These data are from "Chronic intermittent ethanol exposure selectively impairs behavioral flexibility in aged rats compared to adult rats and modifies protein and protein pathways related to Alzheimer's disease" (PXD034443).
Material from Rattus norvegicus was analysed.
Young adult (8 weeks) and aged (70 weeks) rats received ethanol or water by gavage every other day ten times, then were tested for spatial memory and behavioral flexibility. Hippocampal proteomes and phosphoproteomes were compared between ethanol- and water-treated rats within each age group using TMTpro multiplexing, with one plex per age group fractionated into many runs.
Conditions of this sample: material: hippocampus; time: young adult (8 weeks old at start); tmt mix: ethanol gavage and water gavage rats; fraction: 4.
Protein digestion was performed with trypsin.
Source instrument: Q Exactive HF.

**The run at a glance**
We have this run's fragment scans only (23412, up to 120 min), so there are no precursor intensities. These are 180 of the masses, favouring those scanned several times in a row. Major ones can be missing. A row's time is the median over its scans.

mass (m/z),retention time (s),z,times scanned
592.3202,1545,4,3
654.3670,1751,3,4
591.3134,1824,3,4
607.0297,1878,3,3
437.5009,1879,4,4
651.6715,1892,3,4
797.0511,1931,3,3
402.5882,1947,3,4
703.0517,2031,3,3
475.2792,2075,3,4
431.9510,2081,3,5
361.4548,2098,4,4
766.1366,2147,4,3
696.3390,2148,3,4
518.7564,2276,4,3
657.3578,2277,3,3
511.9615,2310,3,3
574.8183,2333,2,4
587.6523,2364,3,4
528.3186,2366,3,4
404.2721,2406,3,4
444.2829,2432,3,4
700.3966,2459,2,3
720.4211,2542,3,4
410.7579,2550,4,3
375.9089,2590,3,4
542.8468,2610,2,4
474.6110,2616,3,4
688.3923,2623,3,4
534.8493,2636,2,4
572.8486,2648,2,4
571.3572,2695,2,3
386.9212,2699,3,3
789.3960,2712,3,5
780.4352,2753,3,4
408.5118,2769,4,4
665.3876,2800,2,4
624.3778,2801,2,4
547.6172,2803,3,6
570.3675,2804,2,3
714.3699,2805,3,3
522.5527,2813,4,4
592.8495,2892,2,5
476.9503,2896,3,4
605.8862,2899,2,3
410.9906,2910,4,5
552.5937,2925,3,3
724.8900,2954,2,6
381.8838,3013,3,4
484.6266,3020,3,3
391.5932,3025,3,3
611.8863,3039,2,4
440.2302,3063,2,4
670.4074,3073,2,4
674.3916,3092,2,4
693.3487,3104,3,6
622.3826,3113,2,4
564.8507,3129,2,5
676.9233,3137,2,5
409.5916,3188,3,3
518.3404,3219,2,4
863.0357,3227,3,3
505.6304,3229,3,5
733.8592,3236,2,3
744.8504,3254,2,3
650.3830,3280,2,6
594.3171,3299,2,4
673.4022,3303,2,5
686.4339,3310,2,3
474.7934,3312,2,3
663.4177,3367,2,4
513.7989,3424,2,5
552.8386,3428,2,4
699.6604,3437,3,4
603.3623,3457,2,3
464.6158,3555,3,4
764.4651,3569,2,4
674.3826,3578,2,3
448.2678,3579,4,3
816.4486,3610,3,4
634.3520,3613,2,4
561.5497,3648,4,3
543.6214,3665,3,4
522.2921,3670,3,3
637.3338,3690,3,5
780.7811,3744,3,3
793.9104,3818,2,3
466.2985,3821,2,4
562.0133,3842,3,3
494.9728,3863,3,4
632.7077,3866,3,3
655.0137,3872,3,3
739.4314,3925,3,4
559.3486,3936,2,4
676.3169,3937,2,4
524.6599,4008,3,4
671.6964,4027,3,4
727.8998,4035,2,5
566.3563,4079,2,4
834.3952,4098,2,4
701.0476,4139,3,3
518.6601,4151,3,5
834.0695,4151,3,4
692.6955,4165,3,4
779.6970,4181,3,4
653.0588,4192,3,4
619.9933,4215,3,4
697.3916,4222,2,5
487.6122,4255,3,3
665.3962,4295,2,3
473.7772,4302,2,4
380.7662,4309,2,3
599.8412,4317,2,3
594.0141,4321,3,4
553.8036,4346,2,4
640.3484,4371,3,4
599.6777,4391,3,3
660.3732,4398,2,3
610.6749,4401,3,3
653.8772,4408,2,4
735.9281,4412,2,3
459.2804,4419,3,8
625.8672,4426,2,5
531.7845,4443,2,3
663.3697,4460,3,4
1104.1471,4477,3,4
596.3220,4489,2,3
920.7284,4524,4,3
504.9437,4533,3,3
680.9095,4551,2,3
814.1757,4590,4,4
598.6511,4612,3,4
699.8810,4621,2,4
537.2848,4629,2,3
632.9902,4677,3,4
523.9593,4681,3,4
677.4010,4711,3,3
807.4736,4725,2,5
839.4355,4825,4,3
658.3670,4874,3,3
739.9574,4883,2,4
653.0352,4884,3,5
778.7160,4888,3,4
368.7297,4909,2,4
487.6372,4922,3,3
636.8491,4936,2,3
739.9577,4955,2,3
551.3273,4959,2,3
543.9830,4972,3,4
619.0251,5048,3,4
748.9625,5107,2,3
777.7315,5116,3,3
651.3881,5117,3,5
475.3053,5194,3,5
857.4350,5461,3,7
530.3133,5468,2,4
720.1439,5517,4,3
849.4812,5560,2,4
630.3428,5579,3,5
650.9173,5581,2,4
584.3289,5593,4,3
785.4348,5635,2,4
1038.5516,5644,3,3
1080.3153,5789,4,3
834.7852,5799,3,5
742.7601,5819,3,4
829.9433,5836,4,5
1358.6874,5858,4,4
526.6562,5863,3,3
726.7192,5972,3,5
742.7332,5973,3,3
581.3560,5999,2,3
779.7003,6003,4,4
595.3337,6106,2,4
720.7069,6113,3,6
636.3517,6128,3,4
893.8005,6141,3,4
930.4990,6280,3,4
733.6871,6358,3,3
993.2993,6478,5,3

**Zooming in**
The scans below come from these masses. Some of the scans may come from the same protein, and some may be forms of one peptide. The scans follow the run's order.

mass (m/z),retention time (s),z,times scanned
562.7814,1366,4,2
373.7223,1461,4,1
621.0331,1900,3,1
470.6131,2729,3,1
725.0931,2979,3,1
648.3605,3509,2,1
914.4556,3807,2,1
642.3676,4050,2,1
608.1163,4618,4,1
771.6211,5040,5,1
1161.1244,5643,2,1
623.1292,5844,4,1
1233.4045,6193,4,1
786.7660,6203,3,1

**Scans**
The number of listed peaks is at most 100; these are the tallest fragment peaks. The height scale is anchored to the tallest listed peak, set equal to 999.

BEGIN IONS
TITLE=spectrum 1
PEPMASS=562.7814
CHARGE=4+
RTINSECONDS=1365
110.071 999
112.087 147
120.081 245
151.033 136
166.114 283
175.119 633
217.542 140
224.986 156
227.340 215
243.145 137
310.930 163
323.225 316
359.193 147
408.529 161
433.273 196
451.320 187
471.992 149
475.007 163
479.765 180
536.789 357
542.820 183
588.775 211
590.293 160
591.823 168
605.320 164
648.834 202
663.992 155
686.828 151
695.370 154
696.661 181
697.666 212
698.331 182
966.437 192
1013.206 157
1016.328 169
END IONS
Fragment ions: 175.119 is y1; 166.114 is y2^2; 588.775 is y9^2; 433.273 is b1; 536.789 is b6^2; 605.320 is b7^2; 648.834 is b8^2; 110.071 is imm(H); 112.087 is imm(R-NH3); 120.081 is imm(F)
Potential peptides:
1. [TMTpro]-QRPQEEHSFEESERR - 90%
Source protein: Large ribosomal subunit protein mL40 (Mrpl40, P83565)

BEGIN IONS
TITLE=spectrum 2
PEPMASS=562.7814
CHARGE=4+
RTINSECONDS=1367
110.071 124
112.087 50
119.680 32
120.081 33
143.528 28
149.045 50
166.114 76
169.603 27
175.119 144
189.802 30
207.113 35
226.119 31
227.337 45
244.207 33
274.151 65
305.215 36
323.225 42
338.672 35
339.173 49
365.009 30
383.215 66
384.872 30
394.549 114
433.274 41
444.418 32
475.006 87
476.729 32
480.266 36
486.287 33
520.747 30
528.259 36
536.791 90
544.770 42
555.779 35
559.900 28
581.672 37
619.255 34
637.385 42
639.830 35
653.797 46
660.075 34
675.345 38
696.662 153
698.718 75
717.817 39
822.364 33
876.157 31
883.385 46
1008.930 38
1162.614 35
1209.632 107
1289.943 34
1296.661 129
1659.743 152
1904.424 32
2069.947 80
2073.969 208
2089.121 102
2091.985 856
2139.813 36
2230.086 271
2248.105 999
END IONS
The same precursor as scan 1 and at about the same time. Recurring here: that scan's b1, b6^2, y1 and y2^2.
Fragment ions: 175.119 is y1; 166.114 is y2^2; 274.151 is y4^2; 338.672 is y5^2; 226.119 is y5^3; 476.729 is y7^2; 717.817 is y11^2; 1659.743 is y13; 433.274 is b1; 536.791 is b6^2; 1209.632 is b7; 1296.661 is b8; 639.830 is b8-H2O^2; 2248.105 is p; 110.071 is imm(H); 112.087 is imm(R-NH3); 120.081 is imm(F); 305.215 is tag ion
Potential peptides:
1. [TMTpro]-QRPQEEHSFEESERR - 99%
Source protein: Large ribosomal subunit protein mL40 (Mrpl40, P83565)

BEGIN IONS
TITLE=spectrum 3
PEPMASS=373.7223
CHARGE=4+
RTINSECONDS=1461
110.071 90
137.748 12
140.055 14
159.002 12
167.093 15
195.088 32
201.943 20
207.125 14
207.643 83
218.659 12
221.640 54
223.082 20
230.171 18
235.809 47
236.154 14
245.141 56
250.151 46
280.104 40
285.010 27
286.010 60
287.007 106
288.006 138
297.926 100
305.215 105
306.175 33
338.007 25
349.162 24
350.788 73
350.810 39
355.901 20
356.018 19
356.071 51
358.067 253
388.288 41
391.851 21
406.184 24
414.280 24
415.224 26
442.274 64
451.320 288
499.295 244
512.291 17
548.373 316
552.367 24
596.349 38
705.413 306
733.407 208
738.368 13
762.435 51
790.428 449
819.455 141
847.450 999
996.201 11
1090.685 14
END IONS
Fragment ions: 451.320 is y1; 548.373 is y2; 442.274 is b1; 221.640 is b1^2; 499.295 is b2; 250.151 is b2^2; 596.349 is b3; 733.407 is b4; 245.141 is b4^3; 790.428 is b5; 847.450 is b6; 415.224 is b6-H2O^2; 414.280 is a1; 705.413 is a4; 762.435 is a5; 819.455 is a6; 167.093 is HG-CO internal; 195.088 is HG internal; 349.162 is GPHG internal; 110.071 is imm(H); 305.215 is tag ion
Potential peptides:
1. [TMTpro]-HGPHGGPPK[TMTpro] - 99%
Source protein: IQ motif and SEC7 domain-containing protein 1 (Iqsec1, A0A0G2JUG7)

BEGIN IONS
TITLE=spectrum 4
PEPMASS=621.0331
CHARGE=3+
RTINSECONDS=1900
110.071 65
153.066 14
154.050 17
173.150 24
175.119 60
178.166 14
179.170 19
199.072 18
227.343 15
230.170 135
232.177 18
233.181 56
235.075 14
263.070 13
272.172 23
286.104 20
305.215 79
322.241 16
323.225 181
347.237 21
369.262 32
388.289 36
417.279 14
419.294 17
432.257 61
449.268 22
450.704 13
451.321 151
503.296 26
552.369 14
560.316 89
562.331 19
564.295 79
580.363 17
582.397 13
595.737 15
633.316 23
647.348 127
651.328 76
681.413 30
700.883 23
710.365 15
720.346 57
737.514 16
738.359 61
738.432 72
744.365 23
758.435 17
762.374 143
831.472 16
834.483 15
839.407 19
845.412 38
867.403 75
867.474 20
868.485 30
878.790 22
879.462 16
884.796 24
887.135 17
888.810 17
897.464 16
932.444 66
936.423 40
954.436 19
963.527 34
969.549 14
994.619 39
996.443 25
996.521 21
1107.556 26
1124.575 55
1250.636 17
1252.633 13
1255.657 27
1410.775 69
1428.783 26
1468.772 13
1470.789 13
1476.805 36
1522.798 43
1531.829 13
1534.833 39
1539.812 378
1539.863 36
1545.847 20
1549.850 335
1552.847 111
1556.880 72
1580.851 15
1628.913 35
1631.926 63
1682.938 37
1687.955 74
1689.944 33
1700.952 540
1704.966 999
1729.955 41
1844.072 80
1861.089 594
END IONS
Fragment ions: 451.321 is y1; 580.363 is y2; 681.413 is y3; 738.432 is y4; 867.474 is y5; 996.521 is y6; 1124.575 is y7; 737.514 is b1; 369.262 is b1^2; 994.619 is b3; 562.331 is b4^2; 1410.775 is b7; 1107.556 is y7-NH3; 1861.089 is p; 305.215 is tag ion
Potential peptides:
1. [TMTpro]-K[TMTpro]QEEGTEK[TMTpro] - 90%
Source protein: Ecotropic viral integration site 2A (Evi2a, A6HH89)

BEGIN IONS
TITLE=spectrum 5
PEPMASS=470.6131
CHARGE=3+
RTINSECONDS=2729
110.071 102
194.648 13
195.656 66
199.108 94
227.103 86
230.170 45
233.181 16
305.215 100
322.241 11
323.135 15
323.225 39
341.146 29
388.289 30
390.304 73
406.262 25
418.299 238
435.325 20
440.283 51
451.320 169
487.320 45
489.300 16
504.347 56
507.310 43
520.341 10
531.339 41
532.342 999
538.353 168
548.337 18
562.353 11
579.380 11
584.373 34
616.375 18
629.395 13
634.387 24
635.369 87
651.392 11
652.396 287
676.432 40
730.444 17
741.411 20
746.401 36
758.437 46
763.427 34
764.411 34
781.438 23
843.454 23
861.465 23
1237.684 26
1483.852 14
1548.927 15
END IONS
Fragment ions: 451.320 is y1; 538.353 is y2; 652.396 is y3; 781.438 is y4; 418.299 is b1; 532.342 is b2; 629.395 is b3; 758.437 is b4; 520.341 is y2-H2O; 634.387 is y3-H2O; 635.369 is y3-NH3; 763.427 is y4-H2O; 764.411 is y4-NH3; 861.465 is y5-NH3; 741.411 is b4-NH3; 390.304 is a1; 504.347 is a2; 730.444 is a4; 199.108 is PE-CO internal; 227.103 is PE internal; 323.135 is NPE-H2O internal; 341.146 is NPE internal; 305.215 is tag ion
Potential peptides:
1. [TMTpro]-INPENSK[TMTpro] - 99%
Source protein: Nuclear migration protein nudC (Nudc, Q63525)

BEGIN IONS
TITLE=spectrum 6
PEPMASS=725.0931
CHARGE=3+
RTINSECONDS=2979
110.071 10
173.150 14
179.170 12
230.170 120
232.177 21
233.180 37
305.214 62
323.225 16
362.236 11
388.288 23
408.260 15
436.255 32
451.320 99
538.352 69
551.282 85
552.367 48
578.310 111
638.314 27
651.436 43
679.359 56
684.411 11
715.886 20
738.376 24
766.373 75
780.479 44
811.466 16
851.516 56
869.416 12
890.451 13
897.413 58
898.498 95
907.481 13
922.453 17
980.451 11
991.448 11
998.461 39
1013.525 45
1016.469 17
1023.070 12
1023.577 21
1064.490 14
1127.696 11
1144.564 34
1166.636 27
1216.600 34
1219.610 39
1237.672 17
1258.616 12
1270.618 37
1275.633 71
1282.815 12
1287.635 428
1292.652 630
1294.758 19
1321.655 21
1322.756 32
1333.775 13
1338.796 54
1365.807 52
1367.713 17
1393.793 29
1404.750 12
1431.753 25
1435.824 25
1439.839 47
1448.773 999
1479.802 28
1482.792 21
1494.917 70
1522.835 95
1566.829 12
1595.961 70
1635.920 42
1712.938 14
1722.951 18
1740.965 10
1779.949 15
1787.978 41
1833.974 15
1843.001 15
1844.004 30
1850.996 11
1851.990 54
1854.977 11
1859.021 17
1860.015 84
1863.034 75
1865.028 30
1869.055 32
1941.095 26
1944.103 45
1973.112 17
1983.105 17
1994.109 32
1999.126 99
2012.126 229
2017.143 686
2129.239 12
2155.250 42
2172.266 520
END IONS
Fragment ions: 451.320 is y1; 538.352 is y2; 651.436 is y3; 780.479 is y4; 851.516 is y5; 1494.917 is y8; 1595.961 is y9; 362.236 is b1; 578.310 is b3; 679.359 is b4; 890.451 is b6; 1322.756 is b7; 1393.793 is b8; 1522.835 is b9; 1635.920 is b10; 1722.951 is b11; 1294.758 is a7; 1365.807 is a8; 305.214 is tag ion
Potential peptides:
1. [TMTpro]-GTDTPNK[TMTpro]AEISK[TMTpro] - 90%
Source protein: C-Jun-amino-terminal kinase-interacting protein 4 (Spag9, E9PSJ4)
Likely interfering peptide: [TMTpro]-MDSQMTK[TMTpro], 2+, precursor 724.89. Ions: 551.282 is b2; 552.367 is y2; 638.314 is b3; 766.373 is b4; 811.466 is y4; 897.413 is b5; 898.498 is y5; 998.461 is b6; 1013.525 is y6

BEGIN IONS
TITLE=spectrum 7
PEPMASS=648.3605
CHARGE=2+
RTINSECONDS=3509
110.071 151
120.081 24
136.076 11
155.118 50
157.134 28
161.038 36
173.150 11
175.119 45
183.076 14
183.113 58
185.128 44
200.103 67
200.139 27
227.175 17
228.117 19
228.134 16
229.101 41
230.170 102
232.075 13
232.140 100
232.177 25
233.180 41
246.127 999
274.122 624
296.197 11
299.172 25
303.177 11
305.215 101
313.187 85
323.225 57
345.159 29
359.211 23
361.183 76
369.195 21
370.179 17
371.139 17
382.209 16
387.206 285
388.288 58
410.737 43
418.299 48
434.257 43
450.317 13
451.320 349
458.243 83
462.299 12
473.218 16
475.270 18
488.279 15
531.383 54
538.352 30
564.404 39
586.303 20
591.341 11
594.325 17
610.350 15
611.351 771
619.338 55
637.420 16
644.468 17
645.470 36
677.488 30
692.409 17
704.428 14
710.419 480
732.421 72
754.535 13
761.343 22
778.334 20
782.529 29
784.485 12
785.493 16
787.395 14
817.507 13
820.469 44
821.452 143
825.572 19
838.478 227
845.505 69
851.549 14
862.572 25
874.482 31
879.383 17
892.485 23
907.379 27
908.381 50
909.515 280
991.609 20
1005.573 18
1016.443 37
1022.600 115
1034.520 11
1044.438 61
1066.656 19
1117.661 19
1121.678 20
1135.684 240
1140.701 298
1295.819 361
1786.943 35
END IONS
Fragment ions: 451.320 is y1; 611.351 is y2; 710.419 is y3; 838.478 is y4; 909.515 is y5; 1022.600 is y6; 1135.684 is y7; 274.122 is b2; 387.206 is b3; 458.243 is b4; 586.303 is b5; 594.325 is y2-NH3; 692.409 is y3-H2O; 820.469 is y4-H2O; 821.452 is y4-NH3; 892.485 is y5-NH3; 1005.573 is y6-NH3; 369.195 is b3-H2O; 246.127 is a2; 359.211 is a3; 157.134 is LA-CO internal; 185.128 is LA internal; 200.103 is AQ internal; 200.139 is QV-CO internal; 227.175 is IL internal; 228.134 is QV internal; 299.172 is AQV internal; 313.187 is LAQ internal; 305.215 is tag ion
Potential peptides:
1. C[Carbamidomethyl]ILAQVC[Carbamidomethyl]K[TMTpro] - 99%
Source protein: F-box/LRR-repeat protein 16 (Fbxl16, Q5MJ12)

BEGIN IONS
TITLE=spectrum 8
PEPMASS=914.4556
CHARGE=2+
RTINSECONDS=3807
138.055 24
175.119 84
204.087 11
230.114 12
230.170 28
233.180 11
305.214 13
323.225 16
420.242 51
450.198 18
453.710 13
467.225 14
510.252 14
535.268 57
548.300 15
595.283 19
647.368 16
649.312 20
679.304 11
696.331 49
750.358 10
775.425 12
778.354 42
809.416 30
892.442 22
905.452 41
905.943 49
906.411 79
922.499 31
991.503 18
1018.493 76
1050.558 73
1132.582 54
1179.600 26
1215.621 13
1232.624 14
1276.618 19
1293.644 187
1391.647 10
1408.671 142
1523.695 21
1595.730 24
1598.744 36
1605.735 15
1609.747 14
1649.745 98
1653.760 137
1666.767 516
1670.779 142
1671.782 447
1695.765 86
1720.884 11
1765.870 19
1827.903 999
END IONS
Fragment ions: 175.119 is y1; 467.225 is y3; 595.283 is y4; 696.331 is y5; 809.416 is y6; 922.499 is y7; 1050.558 is y8; 1179.600 is y9; 1293.644 is y10; 1408.671 is y11; 420.242 is b1; 535.268 is b2; 649.312 is b3; 778.354 is b4; 906.411 is b5; 1132.582 is b7; 450.198 is y3-NH3; 679.304 is y5-NH3; 1276.618 is y10-NH3; 1391.647 is y11-NH3; 1215.621 is b8-H2O; 750.358 is a4; 905.452 is p-H2O^2; 905.943 is p-NH3^2; 1827.903 is p; 305.214 is tag ion
Potential peptides:
1. [TMTpro]-DDNEQLITQYER - 99%
Source protein: C-Jun-amino-terminal kinase-interacting protein 4 (Spag9, E9PSJ4)

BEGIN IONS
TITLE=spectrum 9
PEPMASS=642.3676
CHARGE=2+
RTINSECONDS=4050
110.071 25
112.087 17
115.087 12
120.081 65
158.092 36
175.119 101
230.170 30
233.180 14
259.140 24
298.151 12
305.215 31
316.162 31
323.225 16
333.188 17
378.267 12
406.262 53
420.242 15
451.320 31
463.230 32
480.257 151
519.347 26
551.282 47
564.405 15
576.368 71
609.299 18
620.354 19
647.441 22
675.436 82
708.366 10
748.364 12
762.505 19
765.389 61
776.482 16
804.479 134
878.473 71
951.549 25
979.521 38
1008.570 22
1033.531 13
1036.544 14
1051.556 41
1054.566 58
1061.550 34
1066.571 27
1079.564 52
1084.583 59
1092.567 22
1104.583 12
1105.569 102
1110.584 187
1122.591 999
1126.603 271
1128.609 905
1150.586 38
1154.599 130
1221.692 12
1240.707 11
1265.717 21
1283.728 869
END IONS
Fragment ions: 175.119 is y1; 333.188 is y3; 480.257 is y4; 609.299 is y5; 708.366 is y6; 765.389 is y7; 878.473 is y8; 406.262 is b1; 519.347 is b2; 576.368 is b3; 675.436 is b4; 804.479 is b5; 951.549 is b6; 1008.570 is b7; 158.092 is y1-NH3; 259.140 is y2-NH3; 316.162 is y3-NH3; 463.230 is y4-NH3; 748.364 is y7-NH3; 378.267 is a1; 647.441 is a4; 776.482 is a5; 1283.728 is p; 112.087 is imm(R-NH3); 120.081 is imm(F); 305.215 is tag ion
Potential peptides:
1. [TMTpro]-TIGVEFGTR - 99%
Source protein: Ras-related protein Rab-14 (Rab14, P61107)

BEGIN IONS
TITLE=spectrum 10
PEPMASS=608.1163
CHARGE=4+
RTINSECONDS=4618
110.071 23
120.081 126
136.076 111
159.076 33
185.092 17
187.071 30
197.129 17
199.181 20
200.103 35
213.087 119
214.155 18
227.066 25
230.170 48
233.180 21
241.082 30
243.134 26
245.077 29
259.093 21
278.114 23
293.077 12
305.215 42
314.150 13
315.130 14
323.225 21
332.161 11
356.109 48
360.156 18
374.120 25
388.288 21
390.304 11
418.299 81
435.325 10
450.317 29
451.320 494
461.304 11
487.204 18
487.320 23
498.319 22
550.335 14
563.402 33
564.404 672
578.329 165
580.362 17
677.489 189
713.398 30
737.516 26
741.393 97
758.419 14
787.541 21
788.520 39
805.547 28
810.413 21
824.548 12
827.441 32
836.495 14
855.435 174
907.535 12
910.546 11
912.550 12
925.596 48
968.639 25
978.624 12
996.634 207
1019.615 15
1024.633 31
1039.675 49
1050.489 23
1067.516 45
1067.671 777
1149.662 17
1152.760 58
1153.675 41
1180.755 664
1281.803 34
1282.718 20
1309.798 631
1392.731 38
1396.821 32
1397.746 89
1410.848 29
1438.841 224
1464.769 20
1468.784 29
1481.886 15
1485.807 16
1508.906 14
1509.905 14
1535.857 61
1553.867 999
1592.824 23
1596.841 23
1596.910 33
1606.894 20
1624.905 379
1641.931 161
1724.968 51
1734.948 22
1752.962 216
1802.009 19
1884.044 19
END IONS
Fragment ions: 451.320 is y1; 564.404 is y2; 677.489 is y3; 805.547 is y4; 737.516 is b1; 824.548 is b2; 925.596 is b3; 996.634 is b4; 1067.671 is b5; 1180.755 is b6; 1309.798 is b7; 1438.841 is b8; 1553.867 is b9; 1624.905 is b10; 1752.962 is b11; 787.541 is y4-H2O; 788.520 is y4-NH3; 978.624 is b4-H2O; 1535.857 is b9-H2O; 1606.894 is b10-H2O; 1734.948 is b11-H2O; 968.639 is a4; 1039.675 is a5; 1152.760 is a6; 1281.803 is a7; 1410.848 is a8; 1596.910 is a10; 1724.968 is a11; 159.076 is DA-CO internal; 187.071 is DA internal; 200.103 is AQ internal; 227.066 is ED-H2O internal; 241.082 is EE-H2O internal; 243.134 is LE internal; 245.077 is ED internal; 259.093 is EE internal; 315.130 is DAQ internal; 356.109 is EED-H2O internal; 374.120 is EED internal; 487.204 is LEED internal; 305.215 is tag ion
Potential peptides:
1. [TMTpro]-K[TMTpro]STAALEEDAQILK[TMTpro] - 99%
Source protein: Rho guanine nucleotide exchange factor 7 (Arhgef7, O55043) (or a close relative)

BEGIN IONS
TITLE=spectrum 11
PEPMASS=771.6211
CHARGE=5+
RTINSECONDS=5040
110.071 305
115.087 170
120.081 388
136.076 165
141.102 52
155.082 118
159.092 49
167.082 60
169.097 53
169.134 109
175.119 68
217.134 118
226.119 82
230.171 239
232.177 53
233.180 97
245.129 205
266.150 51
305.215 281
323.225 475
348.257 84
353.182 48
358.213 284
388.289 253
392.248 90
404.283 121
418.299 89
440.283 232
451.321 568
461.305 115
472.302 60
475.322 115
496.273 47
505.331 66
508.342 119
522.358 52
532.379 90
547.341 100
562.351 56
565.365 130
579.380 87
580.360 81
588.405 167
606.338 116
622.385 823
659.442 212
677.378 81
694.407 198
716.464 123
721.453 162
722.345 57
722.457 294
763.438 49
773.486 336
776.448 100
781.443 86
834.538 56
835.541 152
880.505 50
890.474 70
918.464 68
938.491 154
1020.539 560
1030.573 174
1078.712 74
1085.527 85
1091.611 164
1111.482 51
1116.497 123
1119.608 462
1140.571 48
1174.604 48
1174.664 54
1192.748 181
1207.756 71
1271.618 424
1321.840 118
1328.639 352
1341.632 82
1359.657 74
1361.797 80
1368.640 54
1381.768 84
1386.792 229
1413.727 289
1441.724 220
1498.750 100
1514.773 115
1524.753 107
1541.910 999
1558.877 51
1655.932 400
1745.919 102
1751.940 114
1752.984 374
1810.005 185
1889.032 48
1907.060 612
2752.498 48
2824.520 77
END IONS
Fragment ions: 451.321 is y1; 580.360 is y2; 1174.664 is y8; 1558.877 is y11; 1655.932 is y12; 1752.984 is y13; 1810.005 is y14; 1907.060 is y15; 2824.520 is y26; 404.283 is b1; 475.322 is b2; 588.405 is b3; 659.442 is b4; 716.464 is b5; 773.486 is b6; 1030.573 is b8; 562.351 is y2-H2O; 677.378 is y3-H2O; 1889.032 is y15-H2O; 226.119 is GPA internal; 266.150 is PPA internal; 353.182 is PPAS internal; 305.215 is tag ion
Potential peptides:
1. [TMTpro]-VALAGGPC[Carbamidomethyl]PPASGPASGPVPGPPVERPPLATDEK[TMTpro] - 90%
Source protein: F-box/LRR-repeat protein 16 (Fbxl16, Q5MJ12)

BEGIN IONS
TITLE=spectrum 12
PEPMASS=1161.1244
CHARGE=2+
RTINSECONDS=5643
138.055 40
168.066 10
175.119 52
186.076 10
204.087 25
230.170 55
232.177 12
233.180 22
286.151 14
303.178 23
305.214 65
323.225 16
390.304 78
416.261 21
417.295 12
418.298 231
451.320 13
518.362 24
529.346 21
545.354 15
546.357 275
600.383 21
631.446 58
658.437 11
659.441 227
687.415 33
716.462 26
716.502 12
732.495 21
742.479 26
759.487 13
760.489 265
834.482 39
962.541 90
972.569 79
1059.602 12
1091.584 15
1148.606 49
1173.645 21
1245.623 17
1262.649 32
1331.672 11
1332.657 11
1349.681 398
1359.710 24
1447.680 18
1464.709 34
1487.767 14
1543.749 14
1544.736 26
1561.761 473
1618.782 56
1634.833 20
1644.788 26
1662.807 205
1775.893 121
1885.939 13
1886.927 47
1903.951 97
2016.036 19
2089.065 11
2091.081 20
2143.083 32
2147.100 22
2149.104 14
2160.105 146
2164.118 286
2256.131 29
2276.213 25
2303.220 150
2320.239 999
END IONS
Fragment ions: 175.119 is y1; 303.178 is y2; 416.261 is y3; 529.346 is y4; 600.383 is y5; 687.415 is y6; 834.482 is y7; 962.541 is y8; 1091.584 is y9; 1148.606 is y10; 1262.649 is y11; 1349.681 is y12; 1464.709 is y13; 1561.761 is y14; 1662.807 is y15; 1775.893 is y16; 1903.951 is y17; 418.298 is b1; 546.357 is b2; 659.441 is b3; 760.489 is b4; 972.569 is b6; 1059.602 is b7; 1173.645 is b8; 1359.710 is b10; 1487.767 is b11; 1634.833 is b12; 286.151 is y2-NH3; 1245.623 is y11-NH3; 1331.672 is y12-H2O; 1332.657 is y12-NH3; 1447.680 is y13-NH3; 1543.749 is y14-H2O; 1544.736 is y14-NH3; 1644.788 is y15-H2O; 1885.939 is y17-H2O; 1886.927 is y17-NH3; 742.479 is b4-H2O; 390.304 is a1; 518.362 is a2; 631.446 is a3; 732.495 is a4; 305.214 is tag ion
Potential peptides:
1. [TMTpro]-LQITPDSNGEQFSALIQR - 99%
Source protein: HECT-type E3 ubiquitin transferase (Nedd4l, F1LRN8)

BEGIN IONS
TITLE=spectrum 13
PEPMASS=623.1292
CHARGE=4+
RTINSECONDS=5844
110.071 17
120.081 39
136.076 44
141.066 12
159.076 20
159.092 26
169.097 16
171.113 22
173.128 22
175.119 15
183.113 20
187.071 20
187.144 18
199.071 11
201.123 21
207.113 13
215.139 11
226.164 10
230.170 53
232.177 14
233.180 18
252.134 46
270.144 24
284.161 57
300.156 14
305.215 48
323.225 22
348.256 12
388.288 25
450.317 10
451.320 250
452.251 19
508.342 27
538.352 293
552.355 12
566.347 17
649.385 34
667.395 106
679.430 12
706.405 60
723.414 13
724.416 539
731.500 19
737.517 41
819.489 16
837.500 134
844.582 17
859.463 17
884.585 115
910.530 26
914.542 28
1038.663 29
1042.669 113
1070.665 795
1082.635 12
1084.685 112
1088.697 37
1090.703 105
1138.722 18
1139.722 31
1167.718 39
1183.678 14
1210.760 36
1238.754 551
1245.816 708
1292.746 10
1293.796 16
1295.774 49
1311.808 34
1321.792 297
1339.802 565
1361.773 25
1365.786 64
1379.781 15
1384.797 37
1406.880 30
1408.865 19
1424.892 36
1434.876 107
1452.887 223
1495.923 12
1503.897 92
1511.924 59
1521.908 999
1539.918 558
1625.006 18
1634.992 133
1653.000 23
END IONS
Fragment ions: 451.320 is y1; 226.164 is y1^2; 538.352 is y2; 667.395 is y3; 724.416 is y4; 837.500 is y5; 737.517 is b1; 884.585 is b2; 1070.665 is b3; 1167.718 is b4; 1238.754 is b5; 1339.802 is b6; 1452.887 is b7; 1539.918 is b8; 1653.000 is b9; 649.385 is y3-H2O; 706.405 is y4-H2O; 819.489 is y5-H2O; 1321.792 is b6-H2O; 1434.876 is b7-H2O; 1521.908 is b8-H2O; 1634.992 is b9-H2O; 1042.669 is a3; 1139.722 is a4; 1210.760 is a5; 1311.808 is a6; 1424.892 is a7; 1511.924 is a8; 1625.006 is a9; 159.076 is GE-CO internal; 169.097 is PA internal; 171.113 is LG internal; 173.128 is LS-CO internal; 183.113 is LS-H2O internal; 187.071 is GE internal; 187.144 is TL-CO internal; 201.123 is LS internal; 215.139 is TL internal; 252.134 is PAT-H2O internal; 270.144 is PAT internal; 300.156 is LGE internal; 120.081 is imm(F); 159.092 is imm(W); 305.215 is tag ion
Potential peptides:
1. [TMTpro]-K[TMTpro]FWPATLSILGESK[TMTpro] - 99%
Source protein: Alsin (Als2, P0C5Y8)

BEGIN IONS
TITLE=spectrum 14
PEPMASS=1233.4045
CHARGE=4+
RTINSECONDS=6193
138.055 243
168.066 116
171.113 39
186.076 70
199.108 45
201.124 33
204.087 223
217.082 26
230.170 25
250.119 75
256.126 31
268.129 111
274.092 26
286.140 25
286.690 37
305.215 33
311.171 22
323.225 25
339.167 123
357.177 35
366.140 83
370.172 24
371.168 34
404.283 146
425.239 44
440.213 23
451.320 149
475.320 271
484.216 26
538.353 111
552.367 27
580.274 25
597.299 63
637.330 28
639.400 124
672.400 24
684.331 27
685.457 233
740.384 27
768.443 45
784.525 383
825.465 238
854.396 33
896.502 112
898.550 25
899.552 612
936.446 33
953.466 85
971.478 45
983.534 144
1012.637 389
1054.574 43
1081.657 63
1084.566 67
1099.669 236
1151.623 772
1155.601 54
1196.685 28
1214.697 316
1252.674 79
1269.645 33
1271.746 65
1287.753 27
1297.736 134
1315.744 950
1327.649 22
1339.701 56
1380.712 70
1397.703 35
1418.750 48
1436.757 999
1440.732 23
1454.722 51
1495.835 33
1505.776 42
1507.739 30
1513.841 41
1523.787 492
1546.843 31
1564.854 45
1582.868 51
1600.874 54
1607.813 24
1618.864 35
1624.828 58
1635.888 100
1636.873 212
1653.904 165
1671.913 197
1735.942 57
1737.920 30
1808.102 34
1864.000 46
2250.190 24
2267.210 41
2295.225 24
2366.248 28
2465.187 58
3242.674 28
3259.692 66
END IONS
Fragment ions: none
Potential peptides: none found

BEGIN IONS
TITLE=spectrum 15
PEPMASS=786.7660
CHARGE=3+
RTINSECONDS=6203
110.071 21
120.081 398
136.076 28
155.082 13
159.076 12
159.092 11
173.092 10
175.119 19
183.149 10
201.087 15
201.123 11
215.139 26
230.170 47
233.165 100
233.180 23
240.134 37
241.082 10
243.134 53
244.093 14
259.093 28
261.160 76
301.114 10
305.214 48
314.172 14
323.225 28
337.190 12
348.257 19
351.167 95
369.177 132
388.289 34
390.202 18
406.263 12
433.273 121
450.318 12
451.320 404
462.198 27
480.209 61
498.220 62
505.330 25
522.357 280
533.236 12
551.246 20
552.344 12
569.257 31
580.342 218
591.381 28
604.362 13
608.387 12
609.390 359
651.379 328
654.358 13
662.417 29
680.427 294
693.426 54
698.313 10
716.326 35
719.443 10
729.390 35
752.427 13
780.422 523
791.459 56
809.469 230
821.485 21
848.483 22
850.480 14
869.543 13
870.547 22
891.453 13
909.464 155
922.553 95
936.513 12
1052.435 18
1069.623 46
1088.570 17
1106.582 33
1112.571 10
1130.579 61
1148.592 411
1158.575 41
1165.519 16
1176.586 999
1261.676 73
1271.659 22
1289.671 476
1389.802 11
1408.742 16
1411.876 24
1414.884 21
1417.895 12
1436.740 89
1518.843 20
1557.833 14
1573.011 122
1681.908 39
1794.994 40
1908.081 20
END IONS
Fragment ions: 451.320 is y1; 522.357 is y2; 609.390 is y3; 680.427 is y4; 809.469 is y5; 922.553 is y6; 1069.623 is y7; 433.273 is b1; 580.342 is b2; 651.379 is b3; 780.422 is b4; 909.464 is b5; 1176.586 is b8; 1289.671 is b9; 1436.740 is b10; 505.330 is y2-NH3; 591.381 is y3-H2O; 662.417 is y4-H2O; 791.459 is y5-H2O; 891.453 is b5-H2O; 1158.575 is b8-H2O; 1271.659 is b9-H2O; 552.344 is a2; 752.427 is a4; 1148.592 is a8; 1261.676 is a9; 1408.742 is a10; 159.076 is AS internal; 173.092 is AE-CO internal; 201.087 is AE internal; 215.139 is LE-CO internal; 233.165 is LF-CO internal; 241.082 is EE-H2O internal; 243.134 is LE internal; 259.093 is EE internal; 261.160 is LF internal; 314.172 is LEA internal; 390.202 is FLE internal; 120.081 is imm(F); 305.214 is tag ion
Potential peptides:
1. [TMTpro]-QFAEEN[Ammonia-loss]GLLFLEASAK[TMTpro] - 70%
Source protein: Ras-related protein Rab-14 (Rab14, P61107), if the peptide is right

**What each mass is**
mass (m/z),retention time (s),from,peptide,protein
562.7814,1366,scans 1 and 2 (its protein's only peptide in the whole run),[TMTpro]-QRPQEEHSFEESERR,Mrpl40 (rests on one peptide)
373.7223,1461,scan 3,[TMTpro]-HGPHGGPPK[TMTpro],Iqsec1
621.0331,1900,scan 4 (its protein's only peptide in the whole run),[TMTpro]-K[TMTpro]QEEGTEK[TMTpro],Evi2a (rests on one peptide)
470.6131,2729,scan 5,[TMTpro]-INPENSK[TMTpro],Nudc
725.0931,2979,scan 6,[TMTpro]-GTDTPNK[TMTpro]AEISK[TMTpro],Spag9
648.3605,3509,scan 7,C[Carbamidomethyl]ILAQVC[Carbamidomethyl]K[TMTpro],Fbxl16
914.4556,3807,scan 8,[TMTpro]-DDNEQLITQYER,Spag9
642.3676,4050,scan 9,[TMTpro]-TIGVEFGTR,Rab14
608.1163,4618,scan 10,[TMTpro]-K[TMTpro]STAALEEDAQILK[TMTpro],Arhgef7 (or a close relative)
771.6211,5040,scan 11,[TMTpro]-VALAGGPC[Carbamidomethyl]PPASGPASGPVPGPPVERPPLATDEK[TMTpro],Fbxl16
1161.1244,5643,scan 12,[TMTpro]-LQITPDSNGEQFSALIQR,Nedd4l
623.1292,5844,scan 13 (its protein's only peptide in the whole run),[TMTpro]-K[TMTpro]FWPATLSILGESK[TMTpro],Als2 (rests on one peptide)
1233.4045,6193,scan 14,unassigned,-
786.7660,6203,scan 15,[TMTpro]-QFAEEN[Ammonia-loss]GLLFLEASAK[TMTpro] (uncertain),"Rab14, if the peptide is right"

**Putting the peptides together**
- Scans 6 and 8: 2 peptides of C-Jun-amino-terminal kinase-interacting protein 4 (Spag9, E9PSJ4). These scans cover residues 80-91 and 290-301 of its 1324 residues.
- Scans 7 and 11: 2 peptides of F-box/LRR-repeat protein 16 (Fbxl16, Q5MJ12). These scans cover residues 67-100 and 115-122 of its 479 residues.